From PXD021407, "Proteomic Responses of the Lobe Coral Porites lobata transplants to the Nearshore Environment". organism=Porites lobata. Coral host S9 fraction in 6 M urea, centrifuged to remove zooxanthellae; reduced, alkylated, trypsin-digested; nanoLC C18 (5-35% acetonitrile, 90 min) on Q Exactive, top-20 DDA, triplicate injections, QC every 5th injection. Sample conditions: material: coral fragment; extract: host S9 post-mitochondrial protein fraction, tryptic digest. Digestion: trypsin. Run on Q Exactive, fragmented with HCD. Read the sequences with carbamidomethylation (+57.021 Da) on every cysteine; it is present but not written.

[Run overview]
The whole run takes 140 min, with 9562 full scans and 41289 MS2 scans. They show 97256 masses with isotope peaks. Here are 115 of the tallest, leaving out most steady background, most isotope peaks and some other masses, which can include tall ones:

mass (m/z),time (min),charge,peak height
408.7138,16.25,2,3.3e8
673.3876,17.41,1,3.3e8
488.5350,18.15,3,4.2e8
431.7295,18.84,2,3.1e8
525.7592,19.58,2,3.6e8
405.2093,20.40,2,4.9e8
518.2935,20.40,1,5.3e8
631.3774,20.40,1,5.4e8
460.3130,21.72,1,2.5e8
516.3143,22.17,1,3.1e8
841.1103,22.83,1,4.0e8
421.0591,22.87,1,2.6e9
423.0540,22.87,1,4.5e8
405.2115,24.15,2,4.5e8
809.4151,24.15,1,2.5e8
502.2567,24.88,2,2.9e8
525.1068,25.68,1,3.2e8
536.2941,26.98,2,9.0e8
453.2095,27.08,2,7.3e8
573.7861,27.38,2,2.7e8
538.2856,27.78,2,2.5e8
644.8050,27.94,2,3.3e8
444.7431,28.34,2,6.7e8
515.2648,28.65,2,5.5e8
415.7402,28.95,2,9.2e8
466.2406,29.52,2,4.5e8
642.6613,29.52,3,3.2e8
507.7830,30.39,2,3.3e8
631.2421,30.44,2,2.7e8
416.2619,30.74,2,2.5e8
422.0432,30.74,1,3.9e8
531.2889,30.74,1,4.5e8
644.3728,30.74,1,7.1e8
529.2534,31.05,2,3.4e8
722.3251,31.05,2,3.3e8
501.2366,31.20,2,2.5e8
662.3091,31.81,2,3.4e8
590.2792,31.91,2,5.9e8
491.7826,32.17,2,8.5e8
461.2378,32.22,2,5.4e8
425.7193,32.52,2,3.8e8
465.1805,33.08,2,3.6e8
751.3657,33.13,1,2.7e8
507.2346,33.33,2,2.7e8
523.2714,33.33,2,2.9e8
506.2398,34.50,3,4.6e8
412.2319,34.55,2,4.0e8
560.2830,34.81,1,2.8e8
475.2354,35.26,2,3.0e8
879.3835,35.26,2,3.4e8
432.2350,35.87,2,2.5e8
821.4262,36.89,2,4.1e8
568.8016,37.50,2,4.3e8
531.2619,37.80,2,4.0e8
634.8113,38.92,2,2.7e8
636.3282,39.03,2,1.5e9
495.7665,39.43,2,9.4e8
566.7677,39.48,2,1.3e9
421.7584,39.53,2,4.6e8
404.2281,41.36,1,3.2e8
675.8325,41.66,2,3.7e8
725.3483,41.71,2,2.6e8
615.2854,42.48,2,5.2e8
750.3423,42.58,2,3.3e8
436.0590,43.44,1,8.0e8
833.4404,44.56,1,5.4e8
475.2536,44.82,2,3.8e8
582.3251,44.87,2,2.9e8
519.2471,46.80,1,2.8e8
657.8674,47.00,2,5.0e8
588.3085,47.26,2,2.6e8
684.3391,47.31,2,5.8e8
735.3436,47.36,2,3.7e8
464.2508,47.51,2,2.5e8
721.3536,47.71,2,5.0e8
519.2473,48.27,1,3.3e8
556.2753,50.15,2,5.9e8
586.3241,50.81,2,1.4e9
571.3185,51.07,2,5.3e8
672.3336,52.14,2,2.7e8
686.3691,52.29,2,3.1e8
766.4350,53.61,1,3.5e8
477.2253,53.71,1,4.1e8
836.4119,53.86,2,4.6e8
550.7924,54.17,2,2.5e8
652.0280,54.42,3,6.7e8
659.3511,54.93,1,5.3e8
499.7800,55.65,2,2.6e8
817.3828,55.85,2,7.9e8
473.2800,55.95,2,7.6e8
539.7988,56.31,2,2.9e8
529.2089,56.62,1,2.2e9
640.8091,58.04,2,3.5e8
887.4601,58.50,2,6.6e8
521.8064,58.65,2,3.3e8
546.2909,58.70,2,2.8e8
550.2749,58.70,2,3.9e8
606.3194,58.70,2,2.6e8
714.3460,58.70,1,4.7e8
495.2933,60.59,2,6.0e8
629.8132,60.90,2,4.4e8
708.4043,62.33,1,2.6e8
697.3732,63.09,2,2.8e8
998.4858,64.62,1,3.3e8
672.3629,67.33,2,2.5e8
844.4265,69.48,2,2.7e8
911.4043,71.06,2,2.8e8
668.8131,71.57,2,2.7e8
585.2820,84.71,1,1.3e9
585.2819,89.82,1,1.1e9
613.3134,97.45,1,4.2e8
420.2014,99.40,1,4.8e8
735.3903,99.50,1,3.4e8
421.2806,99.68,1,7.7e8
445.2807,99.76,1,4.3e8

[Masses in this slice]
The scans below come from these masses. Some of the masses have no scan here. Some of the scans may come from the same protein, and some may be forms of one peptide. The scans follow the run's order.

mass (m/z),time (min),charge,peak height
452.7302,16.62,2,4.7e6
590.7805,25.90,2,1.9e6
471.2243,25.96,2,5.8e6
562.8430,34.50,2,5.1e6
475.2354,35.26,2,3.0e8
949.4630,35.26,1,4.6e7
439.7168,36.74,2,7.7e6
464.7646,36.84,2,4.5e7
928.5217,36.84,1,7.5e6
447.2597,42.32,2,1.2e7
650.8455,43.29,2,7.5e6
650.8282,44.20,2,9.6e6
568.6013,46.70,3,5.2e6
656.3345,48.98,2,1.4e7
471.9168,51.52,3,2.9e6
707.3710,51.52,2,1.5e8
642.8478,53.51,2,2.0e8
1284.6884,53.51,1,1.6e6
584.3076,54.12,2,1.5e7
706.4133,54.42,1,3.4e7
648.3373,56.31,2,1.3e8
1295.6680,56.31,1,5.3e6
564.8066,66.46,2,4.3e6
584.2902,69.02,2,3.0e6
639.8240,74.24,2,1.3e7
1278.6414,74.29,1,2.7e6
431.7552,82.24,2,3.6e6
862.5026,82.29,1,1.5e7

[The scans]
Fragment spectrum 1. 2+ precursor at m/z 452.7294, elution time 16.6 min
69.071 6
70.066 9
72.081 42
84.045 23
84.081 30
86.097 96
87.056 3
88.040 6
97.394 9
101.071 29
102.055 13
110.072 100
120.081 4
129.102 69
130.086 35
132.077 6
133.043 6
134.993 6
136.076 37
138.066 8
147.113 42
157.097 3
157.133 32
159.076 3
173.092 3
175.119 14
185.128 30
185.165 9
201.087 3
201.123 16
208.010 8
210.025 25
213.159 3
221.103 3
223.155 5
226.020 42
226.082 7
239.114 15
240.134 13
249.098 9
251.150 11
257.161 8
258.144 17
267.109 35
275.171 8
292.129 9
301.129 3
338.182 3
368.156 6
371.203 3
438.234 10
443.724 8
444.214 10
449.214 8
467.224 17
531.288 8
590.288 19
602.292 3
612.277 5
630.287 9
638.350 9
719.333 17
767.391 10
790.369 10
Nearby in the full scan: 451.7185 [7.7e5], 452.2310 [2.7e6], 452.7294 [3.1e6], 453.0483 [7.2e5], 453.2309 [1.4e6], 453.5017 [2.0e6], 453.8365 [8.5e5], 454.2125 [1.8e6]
Fragment ions: 147.11 is y1, 275.17 is y2, 438.23 is y3, 638.35 is y5, 767.39 is y6, 267.11 is b2, 368.16 is b3, 467.22 is b4, 630.29 is b5, 129.10 is y1-H2O, 130.09 is y1-NH3, 257.16 is y2-H2O, 258.14 is y2-NH3, 249.10 is b2-H2O, 449.21 is b4-H2O, 612.28 is b5-H2O, 239.11 is a2, 602.29 is a5, 443.72 is p-H2O²⁺, 444.21 is p-NH3²⁺, 201.12 is int. TV, 292.13 is int. YQ, 72.08 is imm(V), 84.05 is imm(E-H2O), 84.08 is imm(K-NH3), 101.07 is imm(Q), 102.06 is imm(E), 110.07 is imm(H), 136.08 is imm(Y)
First choice: HETVYQK (0.99)
Protein: Fructose-bisphosphate aldolase (PLOB_00017641, A0ABN8NH48)

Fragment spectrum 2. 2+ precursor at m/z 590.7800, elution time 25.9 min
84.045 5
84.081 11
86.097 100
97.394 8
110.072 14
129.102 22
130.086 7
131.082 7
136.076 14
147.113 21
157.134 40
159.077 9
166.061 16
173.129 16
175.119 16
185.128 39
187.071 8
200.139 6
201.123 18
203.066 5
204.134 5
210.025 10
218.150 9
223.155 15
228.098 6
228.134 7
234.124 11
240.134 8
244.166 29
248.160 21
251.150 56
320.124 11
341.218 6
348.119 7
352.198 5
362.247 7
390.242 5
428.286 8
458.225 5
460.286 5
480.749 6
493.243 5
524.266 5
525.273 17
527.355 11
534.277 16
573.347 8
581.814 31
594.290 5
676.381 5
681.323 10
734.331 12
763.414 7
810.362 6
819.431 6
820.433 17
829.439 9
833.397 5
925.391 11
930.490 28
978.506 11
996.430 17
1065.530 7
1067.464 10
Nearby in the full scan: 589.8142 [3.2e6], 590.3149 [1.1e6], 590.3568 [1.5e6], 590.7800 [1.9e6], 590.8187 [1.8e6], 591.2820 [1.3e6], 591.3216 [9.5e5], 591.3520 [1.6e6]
Fragment ions: 147.11 is y1, 204.13 is y2, 493.24 is y5, 594.29 is y6, 681.32 is y7, 810.36 is y8, 925.39 is y9, 996.43 is y10, 1067.46 is y11, 185.13 is b2, 129.10 is y1-H2O, 130.09 is y1-NH3, 157.13 is a2, 84.05 is imm(E-H2O), 84.08 is imm(K-NH3), 86.10 is imm(L/I)
First choice: LAADESTGTMGK (0.99)
Protein: Fructose-bisphosphate aldolase (PLOB_00017641, A0ABN8NH48)

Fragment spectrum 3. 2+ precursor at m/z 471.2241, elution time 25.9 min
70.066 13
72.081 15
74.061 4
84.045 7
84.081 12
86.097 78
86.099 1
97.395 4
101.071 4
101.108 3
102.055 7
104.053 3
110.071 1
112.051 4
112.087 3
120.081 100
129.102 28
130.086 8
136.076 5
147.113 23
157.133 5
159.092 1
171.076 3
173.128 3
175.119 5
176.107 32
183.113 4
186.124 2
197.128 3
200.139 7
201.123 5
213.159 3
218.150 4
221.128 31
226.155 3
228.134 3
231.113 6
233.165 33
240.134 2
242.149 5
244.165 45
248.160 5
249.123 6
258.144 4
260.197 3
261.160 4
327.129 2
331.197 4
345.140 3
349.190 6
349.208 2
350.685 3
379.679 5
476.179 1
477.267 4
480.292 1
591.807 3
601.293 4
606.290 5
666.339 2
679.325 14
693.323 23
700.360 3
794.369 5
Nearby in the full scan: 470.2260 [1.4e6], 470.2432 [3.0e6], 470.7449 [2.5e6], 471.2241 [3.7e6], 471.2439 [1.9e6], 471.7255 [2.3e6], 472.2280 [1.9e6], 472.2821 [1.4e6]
Fragment ions: 147.11 is y1, 218.15 is y2, 349.19 is y3, 606.29 is y6, 693.32 is y7, 794.37 is y8, 249.12 is b2, 129.10 is y1-H2O, 130.09 is y1-NH3, 200.14 is y2-H2O, 201.12 is y2-NH3, 231.11 is b2-H2O, 221.13 is a2, 345.14 is int. SGAE, 74.06 is imm(T), 84.05 is imm(E-H2O), 84.08 is imm(K-NH3), 101.11 is imm(K), 102.06 is imm(E), 104.05 is imm(M), 120.08 is imm(F)
First choice: FTSGAEMAK (0.99)
Protein: Fructose-bisphosphate aldolase (PLOB_00017641, A0ABN8NH48)

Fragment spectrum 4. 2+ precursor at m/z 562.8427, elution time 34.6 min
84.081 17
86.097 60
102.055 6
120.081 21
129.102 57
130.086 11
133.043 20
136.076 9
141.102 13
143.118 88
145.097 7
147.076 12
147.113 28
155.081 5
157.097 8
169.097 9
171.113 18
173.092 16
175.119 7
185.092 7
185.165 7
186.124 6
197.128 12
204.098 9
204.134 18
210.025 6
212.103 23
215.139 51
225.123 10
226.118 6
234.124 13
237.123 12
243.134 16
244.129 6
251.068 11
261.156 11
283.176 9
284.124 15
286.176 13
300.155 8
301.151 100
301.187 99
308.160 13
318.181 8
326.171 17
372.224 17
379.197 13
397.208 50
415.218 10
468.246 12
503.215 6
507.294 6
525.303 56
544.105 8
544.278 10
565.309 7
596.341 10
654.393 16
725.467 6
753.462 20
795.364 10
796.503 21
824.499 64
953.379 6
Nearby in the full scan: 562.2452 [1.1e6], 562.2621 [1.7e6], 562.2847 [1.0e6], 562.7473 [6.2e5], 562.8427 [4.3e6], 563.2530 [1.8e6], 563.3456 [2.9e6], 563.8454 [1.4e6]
Fragment ions: 147.11 is y1, 204.13 is y2, 301.19 is y3, 372.22 is y4, 654.39 is b6, 753.46 is b7, 824.50 is b8, 129.10 is y1-H2O, 130.09 is y1-NH3, 186.12 is y2-H2O, 283.18 is y3-H2O, 725.47 is a7, 796.50 is a8, 226.12 is int. APG, 84.08 is imm(K-NH3), 86.10 is imm(L/I), 102.06 is imm(E)
First choice: RIAEAIVAPGK (0.99)
Protein: Fructose-bisphosphate aldolase (PLOB_00017641, A0ABN8NH48)

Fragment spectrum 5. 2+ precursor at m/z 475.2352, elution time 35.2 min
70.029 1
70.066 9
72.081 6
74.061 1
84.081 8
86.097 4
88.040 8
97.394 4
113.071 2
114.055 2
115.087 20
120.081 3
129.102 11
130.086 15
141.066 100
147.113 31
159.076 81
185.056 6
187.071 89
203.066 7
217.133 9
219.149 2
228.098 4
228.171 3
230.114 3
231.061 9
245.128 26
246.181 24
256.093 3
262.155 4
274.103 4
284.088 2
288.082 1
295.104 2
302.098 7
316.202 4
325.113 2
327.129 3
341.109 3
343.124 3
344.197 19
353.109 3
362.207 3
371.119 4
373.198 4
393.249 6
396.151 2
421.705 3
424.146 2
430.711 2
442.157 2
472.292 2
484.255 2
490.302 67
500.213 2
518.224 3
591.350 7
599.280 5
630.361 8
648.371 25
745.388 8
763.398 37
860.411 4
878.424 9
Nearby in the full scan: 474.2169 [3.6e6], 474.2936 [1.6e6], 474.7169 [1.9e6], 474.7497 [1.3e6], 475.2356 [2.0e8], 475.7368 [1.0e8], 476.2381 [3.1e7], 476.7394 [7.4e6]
Fragment ions: 147.11 is y1, 246.18 is y2, 393.25 is y3, 490.30 is y4, 591.35 is y5, 648.37 is y6, 763.40 is y7, 878.42 is y8, 187.07 is b2, 302.10 is b3, 129.10 is y1-H2O, 130.09 is y1-NH3, 228.17 is y2-H2O, 472.29 is y4-H2O, 630.36 is y6-H2O, 745.39 is y7-H2O, 373.20 is y7-H2O²⁺, 860.41 is y8-H2O, 430.71 is y8-H2O²⁺, 284.09 is b3-H2O, 341.11 is b4-H2O, 442.16 is b5-H2O, 159.08 is a2, 274.10 is a3, 203.07 is int. DD-CO, 217.13 is int. PF-CO, 231.06 is int. DD, 245.13 is int. PF, 288.08 is int. DDG, 344.20 is int. PFV, 70.07 is imm(P), 72.08 is imm(V), 74.06 is imm(T), 84.08 is imm(K-NH3), 88.04 is imm(D), 120.08 is imm(F)
First choice: ADDGTPFVK (0.99)
Protein: Fructose-bisphosphate aldolase (PLOB_00017641, A0ABN8NH48)

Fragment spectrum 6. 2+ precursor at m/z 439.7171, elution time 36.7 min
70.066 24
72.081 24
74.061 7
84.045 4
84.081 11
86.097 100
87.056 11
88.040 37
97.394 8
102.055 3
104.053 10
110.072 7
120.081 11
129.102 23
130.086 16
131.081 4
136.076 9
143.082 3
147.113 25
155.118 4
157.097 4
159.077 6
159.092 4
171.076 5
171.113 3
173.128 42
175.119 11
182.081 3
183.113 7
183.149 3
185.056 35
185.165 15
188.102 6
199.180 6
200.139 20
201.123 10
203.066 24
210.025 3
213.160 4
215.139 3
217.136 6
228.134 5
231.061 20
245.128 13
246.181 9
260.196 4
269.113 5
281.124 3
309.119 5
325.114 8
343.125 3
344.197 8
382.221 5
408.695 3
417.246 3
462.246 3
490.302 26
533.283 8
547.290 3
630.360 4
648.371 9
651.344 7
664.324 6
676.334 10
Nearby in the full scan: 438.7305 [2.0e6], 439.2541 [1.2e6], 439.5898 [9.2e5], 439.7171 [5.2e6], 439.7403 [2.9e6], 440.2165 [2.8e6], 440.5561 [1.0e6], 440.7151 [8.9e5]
Relative to scan 5, the neutral mass is about 71.04 Da lighter. The peaks in common include scan 5's y1, y2, y4 and y6. Moved by the same mass: that scan's b3 to 231.06 (b2 here).
Fragment ions: 147.11 is y1, 246.18 is y2, 490.30 is y4, 648.37 is y6, 231.06 is b2, 129.10 is y1-H2O, 130.09 is y1-NH3, 630.36 is y6-H2O, 88.04 is a1, 203.07 is a2, 344.20 is int. PFV, 70.07 is imm(P), 72.08 is imm(V), 74.06 is imm(T), 84.08 is imm(K-NH3), 120.08 is imm(F)
First choice: DDGTPFVK (0.95)
Protein: Fructose-bisphosphate aldolase (PLOB_00017641, A0ABN8NH48)

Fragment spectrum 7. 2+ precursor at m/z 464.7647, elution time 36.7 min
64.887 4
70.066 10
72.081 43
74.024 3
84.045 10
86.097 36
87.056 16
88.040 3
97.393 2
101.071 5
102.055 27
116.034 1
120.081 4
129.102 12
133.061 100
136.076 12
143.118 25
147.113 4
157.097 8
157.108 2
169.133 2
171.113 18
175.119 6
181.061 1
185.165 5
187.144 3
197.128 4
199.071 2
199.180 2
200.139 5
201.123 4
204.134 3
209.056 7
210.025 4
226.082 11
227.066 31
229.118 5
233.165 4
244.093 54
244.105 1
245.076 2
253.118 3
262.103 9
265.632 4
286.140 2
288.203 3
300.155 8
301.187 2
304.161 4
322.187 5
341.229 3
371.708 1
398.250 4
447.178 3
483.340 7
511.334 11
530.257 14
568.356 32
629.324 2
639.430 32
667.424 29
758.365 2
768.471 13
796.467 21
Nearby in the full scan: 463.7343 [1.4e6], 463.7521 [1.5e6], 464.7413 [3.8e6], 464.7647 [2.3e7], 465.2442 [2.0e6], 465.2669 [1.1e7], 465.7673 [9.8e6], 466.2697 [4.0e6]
Fragment ions: 133.06 is y1, 262.10 is y2, 341.23 is b3, 398.25 is b4, 511.33 is b5, 568.36 is b6, 667.42 is b7, 796.47 is b8, 116.03 is y1-NH3, 244.09 is y2-H2O, 245.08 is y2-NH3, 483.34 is a5, 639.43 is a7, 768.47 is a8, 129.10 is int. GV-CO, 143.12 is int. GI-CO, 157.10 is int. GV, 171.11 is int. GI, 201.12 is int. VE-CO, 229.12 is int. VE, 286.14 is int. GVE, 72.08 is imm(V), 84.05 is imm(E-H2O), 86.10 is imm(L/I), 87.06 is imm(N), 102.06 is imm(E)
First choice: RLAGIGVEN (0.99)
Protein: Fructose-bisphosphate aldolase (PLOB_00017641, A0ABN8NH48)

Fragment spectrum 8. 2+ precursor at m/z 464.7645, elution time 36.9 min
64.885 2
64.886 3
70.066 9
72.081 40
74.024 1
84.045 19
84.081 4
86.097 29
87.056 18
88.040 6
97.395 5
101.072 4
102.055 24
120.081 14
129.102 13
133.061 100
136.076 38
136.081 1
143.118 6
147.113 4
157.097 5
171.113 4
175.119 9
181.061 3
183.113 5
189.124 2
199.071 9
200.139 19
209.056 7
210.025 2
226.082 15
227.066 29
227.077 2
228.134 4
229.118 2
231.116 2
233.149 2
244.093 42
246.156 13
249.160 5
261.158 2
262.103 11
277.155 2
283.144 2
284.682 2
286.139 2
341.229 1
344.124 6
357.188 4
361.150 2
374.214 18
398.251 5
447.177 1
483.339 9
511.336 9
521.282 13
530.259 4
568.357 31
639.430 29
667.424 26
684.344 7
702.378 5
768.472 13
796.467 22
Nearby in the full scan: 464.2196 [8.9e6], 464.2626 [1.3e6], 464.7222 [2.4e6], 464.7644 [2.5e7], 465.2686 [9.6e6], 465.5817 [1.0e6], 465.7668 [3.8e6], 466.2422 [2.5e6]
Same precursor as scan 7 and at about the same time. The peaks in common include scan 7's b3, b4, b5, b6, b7, b8, y1 and y2.
Fragment ions: 133.06 is y1, 262.10 is y2, 341.23 is b3, 398.25 is b4, 511.34 is b5, 568.36 is b6, 284.68 is b6²⁺, 667.42 is b7, 796.47 is b8, 244.09 is y2-H2O, 483.34 is a5, 639.43 is a7, 768.47 is a8, 129.10 is int. GV-CO, 143.12 is int. GI-CO, 157.10 is int. GV, 171.11 is int. GI, 228.13 is int. GIG, 229.12 is int. VE, 286.14 is int. GVE, 72.08 is imm(V), 84.05 is imm(E-H2O), 86.10 is imm(L/I), 87.06 is imm(N), 102.06 is imm(E)
First choice: RLAGIGVEN (0.99)
Protein: Fructose-bisphosphate aldolase (PLOB_00017641, A0ABN8NH48)

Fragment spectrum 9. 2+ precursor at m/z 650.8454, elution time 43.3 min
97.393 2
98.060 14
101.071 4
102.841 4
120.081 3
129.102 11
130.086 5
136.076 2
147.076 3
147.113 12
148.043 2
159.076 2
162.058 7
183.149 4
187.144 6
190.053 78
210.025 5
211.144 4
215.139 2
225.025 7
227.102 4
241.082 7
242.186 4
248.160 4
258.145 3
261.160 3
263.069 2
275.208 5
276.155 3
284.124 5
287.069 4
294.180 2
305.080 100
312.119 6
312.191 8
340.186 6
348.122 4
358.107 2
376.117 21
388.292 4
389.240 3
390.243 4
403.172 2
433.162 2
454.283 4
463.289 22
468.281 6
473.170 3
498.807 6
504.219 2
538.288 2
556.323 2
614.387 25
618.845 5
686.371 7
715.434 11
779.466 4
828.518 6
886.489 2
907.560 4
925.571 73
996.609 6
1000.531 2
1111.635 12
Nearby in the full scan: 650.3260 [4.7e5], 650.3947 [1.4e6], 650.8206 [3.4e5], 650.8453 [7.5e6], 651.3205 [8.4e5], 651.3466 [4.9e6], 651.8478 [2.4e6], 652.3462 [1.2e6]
Fragment ions: 147.11 is y1, 275.21 is y2, 388.29 is y3, 614.39 is y5, 715.43 is y6, 828.52 is y7, 925.57 is y8, 463.29 is y8²⁺, 996.61 is y9, 498.81 is y9²⁺, 1111.64 is y10, 556.32 is y10²⁺, 190.05 is b1, 305.08 is b2, 376.12 is b3, 473.17 is b4, 129.10 is y1-H2O, 130.09 is y1-NH3, 907.56 is y8-H2O, 454.28 is y8-H2O²⁺, 241.08 is b2-CH4SO, 287.07 is b2-H2O, 312.12 is b3-CH4SO, 358.11 is b3-H2O, 162.06 is a1, 348.12 is a3, 618.85 is p-CH4SO²⁺, 183.15 is int. PL-CO, 187.14 is int. LT-CO, 211.14 is int. PL, 215.14 is int. LT, 227.10 is int. PE, 242.19 is int. LK, 284.12 is int. DAP, 294.18 is int. PLT-H2O, 312.19 is int. PLT, 340.19 is int. PEL, 468.28 is int. PELK, 538.29 is int. PLTPE
First choice: [+42.0106]-M[+15.9949]DAPLTPELKK (0.99)
Protein: Fructose-bisphosphate aldolase (PLOB_00017641, A0ABN8NH48)

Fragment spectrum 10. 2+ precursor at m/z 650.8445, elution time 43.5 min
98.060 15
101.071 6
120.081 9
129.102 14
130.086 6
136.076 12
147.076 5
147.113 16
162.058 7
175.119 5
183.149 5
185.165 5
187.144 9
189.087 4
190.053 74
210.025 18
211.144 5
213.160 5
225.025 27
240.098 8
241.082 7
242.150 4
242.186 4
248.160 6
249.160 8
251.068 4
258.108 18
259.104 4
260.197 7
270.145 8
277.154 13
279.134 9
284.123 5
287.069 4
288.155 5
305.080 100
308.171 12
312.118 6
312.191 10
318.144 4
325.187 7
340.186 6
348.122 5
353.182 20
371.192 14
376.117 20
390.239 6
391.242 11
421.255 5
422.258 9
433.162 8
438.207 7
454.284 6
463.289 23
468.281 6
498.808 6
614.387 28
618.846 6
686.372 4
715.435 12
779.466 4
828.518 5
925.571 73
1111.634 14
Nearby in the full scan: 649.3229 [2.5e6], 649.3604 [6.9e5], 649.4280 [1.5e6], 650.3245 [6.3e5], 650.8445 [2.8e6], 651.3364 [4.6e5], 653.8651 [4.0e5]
Same precursor as scan 9 and at about the same time. The peaks in common include that scan's y1, y5, y6, y7, y8, y8²⁺, y9²⁺ and y10.
Fragment ions: 147.11 is y1, 614.39 is y5, 715.44 is y6, 828.52 is y7, 925.57 is y8, 463.29 is y8²⁺, 498.81 is y9²⁺, 1111.63 is y10, 190.05 is b1, 305.08 is b2, 376.12 is b3, 129.10 is y1-H2O, 130.09 is y1-NH3, 454.28 is y8-H2O²⁺, 241.08 is b2-CH4SO, 287.07 is b2-H2O, 312.12 is b3-CH4SO, 162.06 is a1, 348.12 is a3, 618.85 is p-CH4SO²⁺, 183.15 is int. PL-CO, 211.14 is int. PL, 242.19 is int. LK, 284.12 is int. DAP, 312.19 is int. PLT, 340.19 is int. PEL, 468.28 is int. PELK
First choice: [+42.0106]-M[+15.9949]DAPLTPELKK (0.95)
Protein: Fructose-bisphosphate aldolase (PLOB_00017641, A0ABN8NH48)

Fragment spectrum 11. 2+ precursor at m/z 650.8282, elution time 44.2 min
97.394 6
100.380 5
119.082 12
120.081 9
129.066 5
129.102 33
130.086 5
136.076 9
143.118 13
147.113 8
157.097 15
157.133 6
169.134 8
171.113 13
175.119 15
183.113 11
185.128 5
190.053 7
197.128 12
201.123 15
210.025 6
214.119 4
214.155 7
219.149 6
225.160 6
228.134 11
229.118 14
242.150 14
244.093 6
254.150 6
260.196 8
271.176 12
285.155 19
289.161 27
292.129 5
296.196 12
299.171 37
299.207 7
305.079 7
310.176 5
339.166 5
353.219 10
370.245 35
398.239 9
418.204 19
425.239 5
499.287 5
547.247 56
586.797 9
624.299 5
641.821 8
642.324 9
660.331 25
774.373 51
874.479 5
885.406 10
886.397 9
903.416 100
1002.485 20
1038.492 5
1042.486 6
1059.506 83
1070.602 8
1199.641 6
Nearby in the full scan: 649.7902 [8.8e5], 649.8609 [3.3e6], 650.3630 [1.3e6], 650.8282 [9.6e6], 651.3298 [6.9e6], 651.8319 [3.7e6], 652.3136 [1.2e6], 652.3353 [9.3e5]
Fragment ions: 175.12 is y1, 289.16 is y2, 418.20 is y3, 547.25 is y4, 660.33 is y5, 774.37 is y6, 903.42 is y7, 1002.49 is y8, 1059.51 is y9, 586.80 is y10²⁺, 129.07 is b2, 242.15 is b3, 299.17 is b4, 398.24 is b5, 885.41 is y7-H2O, 886.40 is y7-NH3, 1042.49 is y9-NH3, 624.30 is b7-NH3, 214.16 is a3, 271.18 is a4, 370.25 is a5, 641.82 is p-H2O²⁺, 129.10 is int. GV-CO, 143.12 is int. GI-CO, 157.10 is int. GV, 171.11 is int. GI, 201.12 is int. VE-CO, 228.13 is int. NI, 229.12 is int. VE, 244.09 is int. EN, 642.32 is p-H2O²⁺ M+1
First choice: AGIGVENIEENR (0.99)
Protein: Fructose-bisphosphate aldolase (PLOB_00017641, A0ABN8NH48)

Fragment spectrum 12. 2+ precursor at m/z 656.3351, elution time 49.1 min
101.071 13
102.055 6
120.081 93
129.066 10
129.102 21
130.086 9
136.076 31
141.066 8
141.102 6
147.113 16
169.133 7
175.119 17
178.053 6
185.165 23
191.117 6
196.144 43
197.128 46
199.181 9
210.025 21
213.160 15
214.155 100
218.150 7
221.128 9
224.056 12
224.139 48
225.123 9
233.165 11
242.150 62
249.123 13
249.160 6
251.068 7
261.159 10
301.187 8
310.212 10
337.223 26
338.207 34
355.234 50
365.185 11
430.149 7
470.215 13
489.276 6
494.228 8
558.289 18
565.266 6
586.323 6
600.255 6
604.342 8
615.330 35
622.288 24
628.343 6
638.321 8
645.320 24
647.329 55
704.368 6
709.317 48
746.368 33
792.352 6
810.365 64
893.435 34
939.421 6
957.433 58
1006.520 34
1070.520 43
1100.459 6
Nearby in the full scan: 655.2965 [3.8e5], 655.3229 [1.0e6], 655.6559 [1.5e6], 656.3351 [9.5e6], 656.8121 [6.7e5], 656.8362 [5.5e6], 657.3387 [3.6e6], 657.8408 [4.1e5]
Fragment ions: 147.11 is y1, 218.15 is y2, 365.19 is y3, 494.23 is y4, 565.27 is y5, 622.29 is y6, 709.32 is y7, 810.37 is y8, 957.43 is y9, 1070.52 is y10, 242.15 is b2, 355.23 is b3, 129.10 is y1-H2O, 130.09 is y1-NH3, 301.19 is y3-CH4SO, 558.29 is y6-CH4SO, 645.32 is y7-CH4SO, 746.37 is y8-CH4SO, 792.35 is y8-H2O, 893.44 is y9-CH4SO, 939.42 is y9-H2O, 470.22 is y9-H2O²⁺, 1006.52 is y10-CH4SO, 224.14 is b2-H2O, 225.12 is b2-NH3, 337.22 is b3-H2O, 338.21 is b3-NH3, 586.32 is b5-NH3, 101.07 is a1, 214.16 is a2, 647.33 is p-H2O²⁺, 129.07 is int. GA, 221.13 is int. FT-CO, 233.17 is int. LF-CO, 249.12 is int. FT, 261.16 is int. LF, 102.06 is imm(E), 120.08 is imm(F)
First choice: QLLFTSGAEM[+15.9949]AK (0.99)
Protein: Fructose-bisphosphate aldolase (PLOB_00017641, A0ABN8NH48)

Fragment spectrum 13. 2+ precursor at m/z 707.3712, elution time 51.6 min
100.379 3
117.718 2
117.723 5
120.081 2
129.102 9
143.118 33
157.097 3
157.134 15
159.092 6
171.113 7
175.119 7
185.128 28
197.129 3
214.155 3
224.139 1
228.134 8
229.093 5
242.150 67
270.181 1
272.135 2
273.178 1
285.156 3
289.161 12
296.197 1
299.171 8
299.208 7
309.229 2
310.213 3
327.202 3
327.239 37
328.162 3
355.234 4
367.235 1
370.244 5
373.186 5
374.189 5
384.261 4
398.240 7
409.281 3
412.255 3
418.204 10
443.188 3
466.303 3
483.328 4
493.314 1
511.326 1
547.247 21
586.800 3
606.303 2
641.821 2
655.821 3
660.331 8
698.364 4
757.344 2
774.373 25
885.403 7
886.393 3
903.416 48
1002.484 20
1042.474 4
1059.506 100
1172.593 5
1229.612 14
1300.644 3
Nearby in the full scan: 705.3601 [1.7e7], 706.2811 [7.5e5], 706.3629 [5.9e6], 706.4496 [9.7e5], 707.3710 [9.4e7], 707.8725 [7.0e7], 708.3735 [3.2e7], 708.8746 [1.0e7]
Compared with scan 11, the neutral mass is about 113.09 Da heavier. Recurring here: scan 11's y3, y4, y5, y6, y7, y8, y9 and y10²⁺. Shifted by that mass: that scan's b2 to 242.15 (b3 here), b3 to 355.23 (b4 here), b4 to 412.26 (b5 here), b5 to 511.33 (b6 here).
Fragment ions: 175.12 is y1, 289.16 is y2, 418.20 is y3, 547.25 is y4, 660.33 is y5, 774.37 is y6, 903.42 is y7, 1002.48 is y8, 1059.51 is y9, 1172.59 is y10, 586.80 is y10²⁺, 1229.61 is y11, 1300.64 is y12, 185.13 is b2, 242.15 is b3, 355.23 is b4, 412.26 is b5, 511.33 is b6, 272.14 is y2-NH3, 757.34 is y6-NH3, 885.40 is y7-H2O, 886.39 is y7-NH3, 1042.47 is y9-NH3, 606.30 is y11-H2O²⁺, 641.82 is y12-H2O²⁺, 224.14 is b3-H2O, 493.31 is b6-H2O, 157.13 is a2, 214.16 is a3, 327.24 is a4, 384.26 is a5, 483.33 is a6, 698.36 is p-H2O²⁺, 129.10 is int. GV-CO, 143.12 is int. GI-CO, 157.10 is int. GV, 171.11 is int. GI, 228.13 is int. NI, 270.18 is int. IGV, 299.17 is int. AGIG, 327.20 is int. GIGV
First choice: LAGIGVENIEENR (0.99)
Protein: Fructose-bisphosphate aldolase (PLOB_00017641, A0ABN8NH48)

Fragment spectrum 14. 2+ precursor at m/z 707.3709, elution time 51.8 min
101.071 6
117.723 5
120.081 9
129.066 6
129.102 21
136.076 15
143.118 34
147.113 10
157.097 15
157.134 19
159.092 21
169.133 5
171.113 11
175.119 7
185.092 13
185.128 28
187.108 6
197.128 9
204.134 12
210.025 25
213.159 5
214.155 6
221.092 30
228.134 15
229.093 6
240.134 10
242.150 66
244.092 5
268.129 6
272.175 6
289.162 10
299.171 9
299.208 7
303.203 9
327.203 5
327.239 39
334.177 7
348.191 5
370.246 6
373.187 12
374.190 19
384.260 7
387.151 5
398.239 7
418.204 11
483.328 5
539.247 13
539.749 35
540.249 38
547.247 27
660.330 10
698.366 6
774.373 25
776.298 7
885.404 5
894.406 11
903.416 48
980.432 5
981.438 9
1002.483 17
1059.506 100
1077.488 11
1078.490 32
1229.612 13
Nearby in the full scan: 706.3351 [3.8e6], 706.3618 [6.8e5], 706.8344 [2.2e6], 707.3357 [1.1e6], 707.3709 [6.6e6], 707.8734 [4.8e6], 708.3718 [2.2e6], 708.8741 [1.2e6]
Same precursor as scan 13 and at about the same time. The peaks in common include that scan's y3, y4, y5, y6, y7, y8, y9 and y11.
Fragment ions: 175.12 is y1, 289.16 is y2, 418.20 is y3, 547.25 is y4, 660.33 is y5, 774.37 is y6, 903.42 is y7, 1002.48 is y8, 1059.51 is y9, 1229.61 is y11, 185.13 is b2, 242.15 is b3, 885.40 is y7-H2O, 157.13 is a2, 214.16 is a3, 698.37 is p-H2O²⁺, 228.13 is int. GIG, 299.17 is int. AGIG, 327.20 is int. GIGV
First choice: LAGIGVENIEENR (0.99)
Protein: Fructose-bisphosphate aldolase (PLOB_00017641, A0ABN8NH48)

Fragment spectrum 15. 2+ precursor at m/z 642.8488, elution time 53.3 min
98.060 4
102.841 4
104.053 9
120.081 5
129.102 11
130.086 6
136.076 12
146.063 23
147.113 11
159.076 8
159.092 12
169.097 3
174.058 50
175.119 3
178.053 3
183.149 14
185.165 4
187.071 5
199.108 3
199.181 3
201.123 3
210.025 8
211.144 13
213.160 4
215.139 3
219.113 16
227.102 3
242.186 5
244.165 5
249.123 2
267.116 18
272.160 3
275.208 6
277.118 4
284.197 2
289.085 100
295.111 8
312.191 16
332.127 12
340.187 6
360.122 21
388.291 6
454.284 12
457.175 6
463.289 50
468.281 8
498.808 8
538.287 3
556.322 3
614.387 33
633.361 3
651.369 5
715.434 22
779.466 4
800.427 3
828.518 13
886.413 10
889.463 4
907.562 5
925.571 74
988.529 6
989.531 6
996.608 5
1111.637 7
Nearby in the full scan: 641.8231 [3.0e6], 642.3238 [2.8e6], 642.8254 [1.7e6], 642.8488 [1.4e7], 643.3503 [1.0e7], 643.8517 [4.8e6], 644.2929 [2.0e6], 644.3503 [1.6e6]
Compared with scan 10, the neutral mass is about 15.99 Da lighter. Recurring here: scan 10's y1, y5, y6, y7, y8, y8²⁺, y9²⁺ and y10. Moved by the same mass: that scan's b1 to 174.06, b2 to 289.09, b3 to 360.12.
Fragment ions: 147.11 is y1, 275.21 is y2, 388.29 is y3, 614.39 is y5, 715.43 is y6, 828.52 is y7, 925.57 is y8, 463.29 is y8²⁺, 996.61 is y9, 498.81 is y9²⁺, 1111.64 is y10, 556.32 is y10²⁺, 174.06 is b1, 289.09 is b2, 360.12 is b3, 457.18 is b4, 129.10 is y1-H2O, 130.09 is y1-NH3, 907.56 is y8-H2O, 454.28 is y8-H2O²⁺, 146.06 is a1, 332.13 is a3, 159.08 is int. DA-CO, 169.10 is int. AP, 183.15 is int. PL-CO, 187.07 is int. DA, 199.11 is int. TP, 211.14 is int. PL, 215.14 is int. LT, 227.10 is int. PE, 242.19 is int. LK, 312.19 is int. PLT, 340.19 is int. PEL, 468.28 is int. PELK, 538.29 is int. PLTPE, 651.37 is int. PLTPEL, 104.05 is imm(M)
First choice: [+42.0106]-MDAPLTPELKK (0.99)
Protein: Fructose-bisphosphate aldolase (PLOB_00017641, A0ABN8NH48)

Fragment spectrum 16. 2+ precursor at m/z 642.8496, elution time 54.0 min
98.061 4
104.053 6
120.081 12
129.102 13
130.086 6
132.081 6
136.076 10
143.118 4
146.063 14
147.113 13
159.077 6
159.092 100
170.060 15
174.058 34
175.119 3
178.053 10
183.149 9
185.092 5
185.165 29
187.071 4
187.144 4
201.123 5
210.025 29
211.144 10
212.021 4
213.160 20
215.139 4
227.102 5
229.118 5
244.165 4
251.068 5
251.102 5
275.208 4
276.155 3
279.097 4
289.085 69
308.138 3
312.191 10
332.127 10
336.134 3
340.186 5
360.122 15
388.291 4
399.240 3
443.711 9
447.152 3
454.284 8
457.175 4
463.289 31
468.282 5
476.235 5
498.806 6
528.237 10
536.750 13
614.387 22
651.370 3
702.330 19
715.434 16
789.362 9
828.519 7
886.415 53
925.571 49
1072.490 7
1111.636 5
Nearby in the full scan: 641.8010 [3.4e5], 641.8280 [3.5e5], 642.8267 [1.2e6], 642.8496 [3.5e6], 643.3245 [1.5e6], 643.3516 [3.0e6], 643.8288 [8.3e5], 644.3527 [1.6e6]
Same precursor as scan 15. Shared peaks include scan 15's y3, y5, y6, y7, y8, y8²⁺, y9²⁺ and y10.
Fragment ions: 147.11 is y1, 275.21 is y2, 388.29 is y3, 614.39 is y5, 715.43 is y6, 828.52 is y7, 925.57 is y8, 463.29 is y8²⁺, 498.81 is y9²⁺, 1111.64 is y10, 174.06 is b1, 289.09 is b2, 360.12 is b3, 457.18 is b4, 129.10 is y1-H2O, 130.09 is y1-NH3, 454.28 is y8-H2O²⁺, 146.06 is a1, 332.13 is a3, 312.19 is int. PLT, 340.19 is int. PEL, 468.28 is int. PELK, 651.37 is int. PLTPEL, 104.05 is imm(M)
First choice: [+42.0106]-MDAPLTPELKK (0.99)
Protein: Fructose-bisphosphate aldolase (PLOB_00017641, A0ABN8NH48)

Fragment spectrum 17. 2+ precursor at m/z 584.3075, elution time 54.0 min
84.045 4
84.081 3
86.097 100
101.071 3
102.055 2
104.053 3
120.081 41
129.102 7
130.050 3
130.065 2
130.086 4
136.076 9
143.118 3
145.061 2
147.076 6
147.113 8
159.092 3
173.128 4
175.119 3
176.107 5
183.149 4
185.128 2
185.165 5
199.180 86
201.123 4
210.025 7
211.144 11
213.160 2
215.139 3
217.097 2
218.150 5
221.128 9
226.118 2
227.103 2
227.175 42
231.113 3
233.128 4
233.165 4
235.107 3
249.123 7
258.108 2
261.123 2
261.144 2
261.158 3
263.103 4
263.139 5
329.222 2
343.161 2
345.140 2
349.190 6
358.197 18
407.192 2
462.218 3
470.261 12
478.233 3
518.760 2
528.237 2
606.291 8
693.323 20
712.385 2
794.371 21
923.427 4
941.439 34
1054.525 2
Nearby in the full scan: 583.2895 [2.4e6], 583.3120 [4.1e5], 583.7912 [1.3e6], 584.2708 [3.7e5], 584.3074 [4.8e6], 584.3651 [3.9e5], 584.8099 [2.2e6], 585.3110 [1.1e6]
Compared with scan 3, this peptide measures about 226.17 Da heavier. Recurring here: that scan's y1, y2, y3, y6, y7 and y8.
Fragment ions: 147.11 is y1, 218.15 is y2, 349.19 is y3, 478.23 is y4, 606.29 is y6, 693.32 is y7, 794.37 is y8, 941.44 is y9, 1054.53 is y10, 227.18 is b2, 129.10 is y1-H2O, 130.09 is y1-NH3, 201.12 is y2-NH3, 923.43 is y9-H2O, 462.22 is y9-H2O²⁺, 518.76 is y10-H2O²⁺, 199.18 is a2, 145.06 is int. SG, 221.13 is int. FT-CO, 231.11 is int. FT-H2O, 233.17 is int. LF-CO, 249.12 is int. FT, 258.11 is int. GAE, 261.16 is int. LF, 345.14 is int. SGAE, 84.05 is imm(E-H2O), 84.08 is imm(K-NH3), 86.10 is imm(L/I), 102.06 is imm(E), 104.05 is imm(M), 120.08 is imm(F)
First choice: LLFTSGAEMAK (0.99)
Protein: Fructose-bisphosphate aldolase (PLOB_00017641, A0ABN8NH48)

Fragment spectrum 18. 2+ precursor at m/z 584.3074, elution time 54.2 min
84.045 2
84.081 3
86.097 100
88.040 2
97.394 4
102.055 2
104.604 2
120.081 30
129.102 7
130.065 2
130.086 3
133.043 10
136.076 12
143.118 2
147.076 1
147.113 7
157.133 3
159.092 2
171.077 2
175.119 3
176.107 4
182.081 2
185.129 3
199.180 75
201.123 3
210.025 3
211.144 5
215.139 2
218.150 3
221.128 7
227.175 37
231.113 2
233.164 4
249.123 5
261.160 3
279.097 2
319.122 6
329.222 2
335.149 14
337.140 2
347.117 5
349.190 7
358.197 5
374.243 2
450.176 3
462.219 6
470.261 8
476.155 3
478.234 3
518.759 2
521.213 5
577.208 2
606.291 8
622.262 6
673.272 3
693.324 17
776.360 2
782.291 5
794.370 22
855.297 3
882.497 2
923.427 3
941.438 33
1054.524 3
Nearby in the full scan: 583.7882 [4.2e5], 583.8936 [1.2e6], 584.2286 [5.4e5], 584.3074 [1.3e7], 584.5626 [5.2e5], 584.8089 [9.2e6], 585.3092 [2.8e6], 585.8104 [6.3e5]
Same precursor as scan 17 and at about the same time. Shared peaks include scan 17's y2, y3, y4, y6, y7, y8, y9 and y10.
Fragment ions: 147.11 is y1, 218.15 is y2, 349.19 is y3, 478.23 is y4, 606.29 is y6, 693.32 is y7, 794.37 is y8, 941.44 is y9, 1054.52 is y10, 227.18 is b2, 374.24 is b3, 129.10 is y1-H2O, 130.09 is y1-NH3, 201.12 is y2-NH3, 776.36 is y8-H2O, 923.43 is y9-H2O, 462.22 is y9-H2O²⁺, 518.76 is y10-H2O²⁺, 199.18 is a2, 221.13 is int. FT-CO, 231.11 is int. FT-H2O, 233.16 is int. LF-CO, 249.12 is int. FT, 261.16 is int. LF, 84.05 is imm(E-H2O), 84.08 is imm(K-NH3), 86.10 is imm(L/I), 102.06 is imm(E), 120.08 is imm(F)
First choice: LLFTSGAEMAK (0.99)
Protein: Fructose-bisphosphate aldolase (PLOB_00017641, A0ABN8NH48)

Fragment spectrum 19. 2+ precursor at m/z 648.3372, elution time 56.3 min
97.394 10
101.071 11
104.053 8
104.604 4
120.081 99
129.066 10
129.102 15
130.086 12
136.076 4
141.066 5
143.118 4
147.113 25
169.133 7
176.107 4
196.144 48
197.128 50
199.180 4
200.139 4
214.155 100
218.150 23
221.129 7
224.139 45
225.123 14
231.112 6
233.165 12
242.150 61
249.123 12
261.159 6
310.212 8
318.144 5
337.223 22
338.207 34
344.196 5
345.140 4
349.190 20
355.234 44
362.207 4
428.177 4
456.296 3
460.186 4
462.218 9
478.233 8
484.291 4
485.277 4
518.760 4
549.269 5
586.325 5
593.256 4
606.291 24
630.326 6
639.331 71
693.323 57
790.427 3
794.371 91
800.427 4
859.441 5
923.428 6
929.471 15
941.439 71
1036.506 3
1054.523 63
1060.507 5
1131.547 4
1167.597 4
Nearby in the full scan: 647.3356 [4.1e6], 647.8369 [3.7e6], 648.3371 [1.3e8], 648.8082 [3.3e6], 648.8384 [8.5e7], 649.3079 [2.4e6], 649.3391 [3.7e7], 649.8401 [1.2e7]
Relative to scan 12, this peptide measures about 16.00 Da lighter. The peaks in common include scan 12's b2, b3, y1 and y2. Shifted by that mass: that scan's y3 to 349.19, y4 to 478.23, y5 to 549.27, y6 to 606.29, y7 to 693.32.
Fragment ions: 147.11 is y1, 218.15 is y2, 349.19 is y3, 478.23 is y4, 549.27 is y5, 606.29 is y6, 693.32 is y7, 794.37 is y8, 941.44 is y9, 1054.52 is y10, 1167.60 is y11, 242.15 is b2, 355.23 is b3, 129.10 is y1-H2O, 130.09 is y1-NH3, 200.14 is y2-H2O, 923.43 is y9-H2O, 462.22 is y9-H2O²⁺, 1036.51 is y10-H2O, 518.76 is y10-H2O²⁺, 224.14 is b2-H2O, 225.12 is b2-NH3, 337.22 is b3-H2O, 338.21 is b3-NH3, 484.29 is b4-H2O, 485.28 is b4-NH3, 586.33 is b5-NH3, 800.43 is b8-H2O, 929.47 is b9-H2O, 1060.51 is b10-H2O, 1131.55 is b11-H2O, 101.07 is a1, 214.16 is a2, 639.33 is p-H2O²⁺, 129.07 is int. GA, 221.13 is int. FT-CO, 231.11 is int. FT-H2O, 233.17 is int. LF-CO, 249.12 is int. FT, 261.16 is int. LF, 344.20 is int. LFT-H2O, 345.14 is int. SGAE, 362.21 is int. LFT, 104.05 is imm(M), 120.08 is imm(F)
First choice: QLLFTSGAEMAK (0.99)
Protein: Fructose-bisphosphate aldolase (PLOB_00017641, A0ABN8NH48)

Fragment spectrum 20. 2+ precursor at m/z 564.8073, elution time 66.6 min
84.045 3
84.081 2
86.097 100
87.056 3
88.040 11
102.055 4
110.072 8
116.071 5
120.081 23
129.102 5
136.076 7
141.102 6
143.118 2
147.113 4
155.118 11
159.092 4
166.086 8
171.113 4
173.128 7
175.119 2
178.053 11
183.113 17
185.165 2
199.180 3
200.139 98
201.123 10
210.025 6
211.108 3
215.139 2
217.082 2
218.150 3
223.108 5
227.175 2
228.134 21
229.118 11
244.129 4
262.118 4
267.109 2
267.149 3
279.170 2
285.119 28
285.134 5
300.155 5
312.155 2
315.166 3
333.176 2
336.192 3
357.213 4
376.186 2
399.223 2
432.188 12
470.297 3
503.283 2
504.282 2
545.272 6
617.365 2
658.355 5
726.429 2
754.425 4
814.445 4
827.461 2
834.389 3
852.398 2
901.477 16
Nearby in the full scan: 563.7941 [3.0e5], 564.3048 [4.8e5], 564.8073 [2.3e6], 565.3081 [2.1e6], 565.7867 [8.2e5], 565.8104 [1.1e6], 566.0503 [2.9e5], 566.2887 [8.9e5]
Fragment ions: 285.12 is y2, 432.19 is y3, 545.27 is y4, 658.36 is y5, 814.45 is y7, 901.48 is y8, 228.13 is b2, 315.17 is b3, 267.11 is y2-H2O, 211.11 is b2-NH3, 827.46 is b8-NH3, 87.06 is a1, 200.14 is a2, 173.13 is int. IS-CO, 183.11 is int. IS-H2O, 199.18 is int. IL-CO, 201.12 is int. IS, 227.18 is int. IL, 244.13 is int. SGV, 285.13 is int. FH, 357.21 is int. ISGV, 84.05 is imm(E-H2O), 86.10 is imm(L/I), 102.06 is imm(E), 110.07 is imm(H), 120.08 is imm(F)
First choice: NISGVILFHE (0.99)
Protein: Fructose-bisphosphate aldolase (PLOB_00017641, A0ABN8NH48)

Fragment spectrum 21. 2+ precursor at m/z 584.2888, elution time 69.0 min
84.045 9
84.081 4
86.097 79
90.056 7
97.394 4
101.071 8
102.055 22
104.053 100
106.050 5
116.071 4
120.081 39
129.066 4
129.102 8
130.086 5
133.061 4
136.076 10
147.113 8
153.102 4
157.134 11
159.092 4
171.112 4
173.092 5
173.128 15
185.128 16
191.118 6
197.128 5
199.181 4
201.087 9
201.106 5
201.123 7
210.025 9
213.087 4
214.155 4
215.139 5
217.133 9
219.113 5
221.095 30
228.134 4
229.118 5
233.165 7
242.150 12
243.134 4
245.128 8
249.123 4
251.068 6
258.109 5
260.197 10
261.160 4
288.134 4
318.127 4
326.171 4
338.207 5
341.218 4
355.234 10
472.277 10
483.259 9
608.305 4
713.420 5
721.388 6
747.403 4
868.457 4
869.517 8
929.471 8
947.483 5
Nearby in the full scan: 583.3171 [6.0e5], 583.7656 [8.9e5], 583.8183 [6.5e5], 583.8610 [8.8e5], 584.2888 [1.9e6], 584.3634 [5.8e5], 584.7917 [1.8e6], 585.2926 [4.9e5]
Compared with scan 19, the neutral mass is about 128.10 Da lighter. Shared peaks include that scan's b2 and b3. Moved by the same mass: scan 19's y2 to 90.06 (y1 here), y3 to 221.10 (y2 here).
Fragment ions: 90.06 is y1, 221.10 is y2, 242.15 is b2, 355.23 is b3, 747.40 is b7, 947.48 is b9, 338.21 is b3-NH3, 929.47 is b9-H2O, 101.07 is a1, 214.16 is a2, 129.07 is int. GA, 173.09 is int. AE-CO, 201.09 is int. AE, 233.17 is int. LF-CO, 249.12 is int. FT, 258.11 is int. GAE, 261.16 is int. LF, 84.05 is imm(E-H2O), 86.10 is imm(L/I), 102.06 is imm(E), 104.05 is imm(M), 120.08 is imm(F)
First choice: QLLFTSGAEMA (0.98)
Protein: Fructose-bisphosphate aldolase (PLOB_00017641, A0ABN8NH48)

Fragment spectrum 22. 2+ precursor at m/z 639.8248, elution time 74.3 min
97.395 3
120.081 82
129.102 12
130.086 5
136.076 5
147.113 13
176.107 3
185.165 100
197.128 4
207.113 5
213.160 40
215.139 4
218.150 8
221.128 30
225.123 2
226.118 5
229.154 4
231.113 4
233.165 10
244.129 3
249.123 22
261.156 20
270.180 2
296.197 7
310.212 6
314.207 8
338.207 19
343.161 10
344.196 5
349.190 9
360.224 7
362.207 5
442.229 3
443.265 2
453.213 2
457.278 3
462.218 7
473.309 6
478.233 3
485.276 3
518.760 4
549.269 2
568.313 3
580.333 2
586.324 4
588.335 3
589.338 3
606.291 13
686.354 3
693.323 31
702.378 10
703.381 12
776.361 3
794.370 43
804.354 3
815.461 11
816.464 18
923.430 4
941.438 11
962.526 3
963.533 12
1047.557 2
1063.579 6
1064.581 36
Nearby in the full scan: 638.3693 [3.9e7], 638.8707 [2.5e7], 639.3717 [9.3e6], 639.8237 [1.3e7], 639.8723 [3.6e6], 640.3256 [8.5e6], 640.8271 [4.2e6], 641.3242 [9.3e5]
Relative to scan 19, the neutral mass is about 17.02 Da lighter. Recurring here: scan 19's y2, y3, y4, y5, y6, y7, y8 and y9. Shifted by that mass: that scan's b2 to 225.12, b3 to 338.21.
Fragment ions: 147.11 is y1, 218.15 is y2, 349.19 is y3, 478.23 is y4, 549.27 is y5, 606.29 is y6, 693.32 is y7, 794.37 is y8, 941.44 is y9, 225.12 is b2, 338.21 is b3, 485.28 is b4, 586.32 is b5, 129.10 is y1-H2O, 130.09 is y1-NH3, 776.36 is y8-H2O, 923.43 is y9-H2O, 462.22 is y9-H2O²⁺, 518.76 is y10-H2O²⁺, 207.11 is b2-H2O, 568.31 is b5-H2O, 197.13 is a2, 310.21 is a3, 457.28 is a4, 344.20 is int. LFT-H2O, 362.21 is int. LFT, 120.08 is imm(F)
First choice: [-17.0265]-QLLFTSGAEMAK (0.99)
Protein: Fructose-bisphosphate aldolase (PLOB_00017641, A0ABN8NH48)

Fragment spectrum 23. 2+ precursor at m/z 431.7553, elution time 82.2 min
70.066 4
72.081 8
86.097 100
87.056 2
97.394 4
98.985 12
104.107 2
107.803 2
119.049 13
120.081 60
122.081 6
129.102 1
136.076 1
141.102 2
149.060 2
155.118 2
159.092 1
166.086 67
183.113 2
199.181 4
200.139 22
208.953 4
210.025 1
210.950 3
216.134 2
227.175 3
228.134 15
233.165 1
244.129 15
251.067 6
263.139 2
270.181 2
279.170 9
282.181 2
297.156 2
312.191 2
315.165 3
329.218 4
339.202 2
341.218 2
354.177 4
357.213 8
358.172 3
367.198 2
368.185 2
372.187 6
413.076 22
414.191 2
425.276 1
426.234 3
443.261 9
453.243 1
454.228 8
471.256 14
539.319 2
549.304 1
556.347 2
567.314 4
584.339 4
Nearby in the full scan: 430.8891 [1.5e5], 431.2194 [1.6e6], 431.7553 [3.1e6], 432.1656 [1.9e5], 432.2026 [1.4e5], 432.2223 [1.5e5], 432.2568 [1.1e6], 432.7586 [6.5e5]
Relative to scan 20, this peptide measures about 266.10 Da lighter. Recurring here: that scan's b2 and b3. Shifted by that mass: that scan's y3 to 166.09 (y1 here), y4 to 279.17 (y2 here).
Fragment ions: 166.09 is y1, 279.17 is y2, 228.13 is b2, 315.17 is b3, 372.19 is b4, 471.26 is b5, 584.34 is b6, 297.16 is b3-H2O, 354.18 is b4-H2O, 453.24 is b5-H2O, 454.23 is b5-NH3, 567.31 is b6-NH3, 87.06 is a1, 200.14 is a2, 443.26 is a5, 556.35 is a6, 199.18 is int. IL-CO, 227.18 is int. IL, 244.13 is int. SGV, 270.18 is int. GVI, 357.21 is int. ISGV, 72.08 is imm(V), 86.10 is imm(L/I), 120.08 is imm(F)
First choice: NISGVILF (0.99)
Protein: Fructose-bisphosphate aldolase (PLOB_00017641, A0ABN8NH48)

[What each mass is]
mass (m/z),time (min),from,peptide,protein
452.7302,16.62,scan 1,HETVYQK,Fructose-bisphosphate aldolase (A0ABN8NH48)
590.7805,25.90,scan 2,LAADESTGTMGK,Fructose-bisphosphate aldolase (A0ABN8NH48)
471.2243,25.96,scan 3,FTSGAEMAK,Fructose-bisphosphate aldolase (A0ABN8NH48)
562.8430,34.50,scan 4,RIAEAIVAPGK,Fructose-bisphosphate aldolase (A0ABN8NH48)
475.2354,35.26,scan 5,ADDGTPFVK,Fructose-bisphosphate aldolase (A0ABN8NH48)
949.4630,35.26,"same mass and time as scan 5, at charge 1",ADDGTPFVK,Fructose-bisphosphate aldolase (A0ABN8NH48)
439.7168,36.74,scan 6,DDGTPFVK,Fructose-bisphosphate aldolase (A0ABN8NH48)
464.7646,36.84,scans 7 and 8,RLAGIGVEN,Fructose-bisphosphate aldolase (A0ABN8NH48)
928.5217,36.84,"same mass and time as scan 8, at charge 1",RLAGIGVEN,Fructose-bisphosphate aldolase (A0ABN8NH48)
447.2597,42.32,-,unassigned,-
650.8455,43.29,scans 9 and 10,[+42.0106]-M[+15.9949]DAPLTPELKK,Fructose-bisphosphate aldolase (A0ABN8NH48)
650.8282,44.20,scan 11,AGIGVENIEENR,Fructose-bisphosphate aldolase (A0ABN8NH48)
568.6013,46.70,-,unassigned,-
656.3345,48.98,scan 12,QLLFTSGAEM[+15.9949]AK,Fructose-bisphosphate aldolase (A0ABN8NH48)
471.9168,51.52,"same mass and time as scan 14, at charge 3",LAGIGVENIEENR,Fructose-bisphosphate aldolase (A0ABN8NH48)
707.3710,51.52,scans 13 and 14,LAGIGVENIEENR,Fructose-bisphosphate aldolase (A0ABN8NH48)
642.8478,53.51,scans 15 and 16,[+42.0106]-MDAPLTPELKK,Fructose-bisphosphate aldolase (A0ABN8NH48)
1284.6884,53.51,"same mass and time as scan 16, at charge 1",[+42.0106]-MDAPLTPELKK,Fructose-bisphosphate aldolase (A0ABN8NH48)
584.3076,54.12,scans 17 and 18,LLFTSGAEMAK,Fructose-bisphosphate aldolase (A0ABN8NH48)
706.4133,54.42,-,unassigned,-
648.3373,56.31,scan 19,QLLFTSGAEMAK,Fructose-bisphosphate aldolase (A0ABN8NH48)
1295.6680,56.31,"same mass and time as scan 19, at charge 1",QLLFTSGAEMAK,Fructose-bisphosphate aldolase (A0ABN8NH48)
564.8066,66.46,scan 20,NISGVILFHE,Fructose-bisphosphate aldolase (A0ABN8NH48)
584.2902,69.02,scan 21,QLLFTSGAEMA,Fructose-bisphosphate aldolase (A0ABN8NH48)
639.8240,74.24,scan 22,[-17.0265]-QLLFTSGAEMAK,Fructose-bisphosphate aldolase (A0ABN8NH48)
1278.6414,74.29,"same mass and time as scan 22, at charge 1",[-17.0265]-QLLFTSGAEMAK,Fructose-bisphosphate aldolase (A0ABN8NH48)
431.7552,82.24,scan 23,NISGVILF,Fructose-bisphosphate aldolase (A0ABN8NH48)
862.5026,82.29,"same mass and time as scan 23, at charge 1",NISGVILF,Fructose-bisphosphate aldolase (A0ABN8NH48)

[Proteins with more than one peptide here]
- Scans 1, 2, 3, 4, 5, 6, 7, 8, 9, 10, 11, 12, 13, 14, 15, 16, 17, 18, 19, 20, 21, 22 and 23: 15 peptides of Fructose-bisphosphate aldolase (PLOB_00017641, A0ABN8NH48). These scans cover residues 1-11, 15-25, 28-53 and 58-93 of its 359 residues.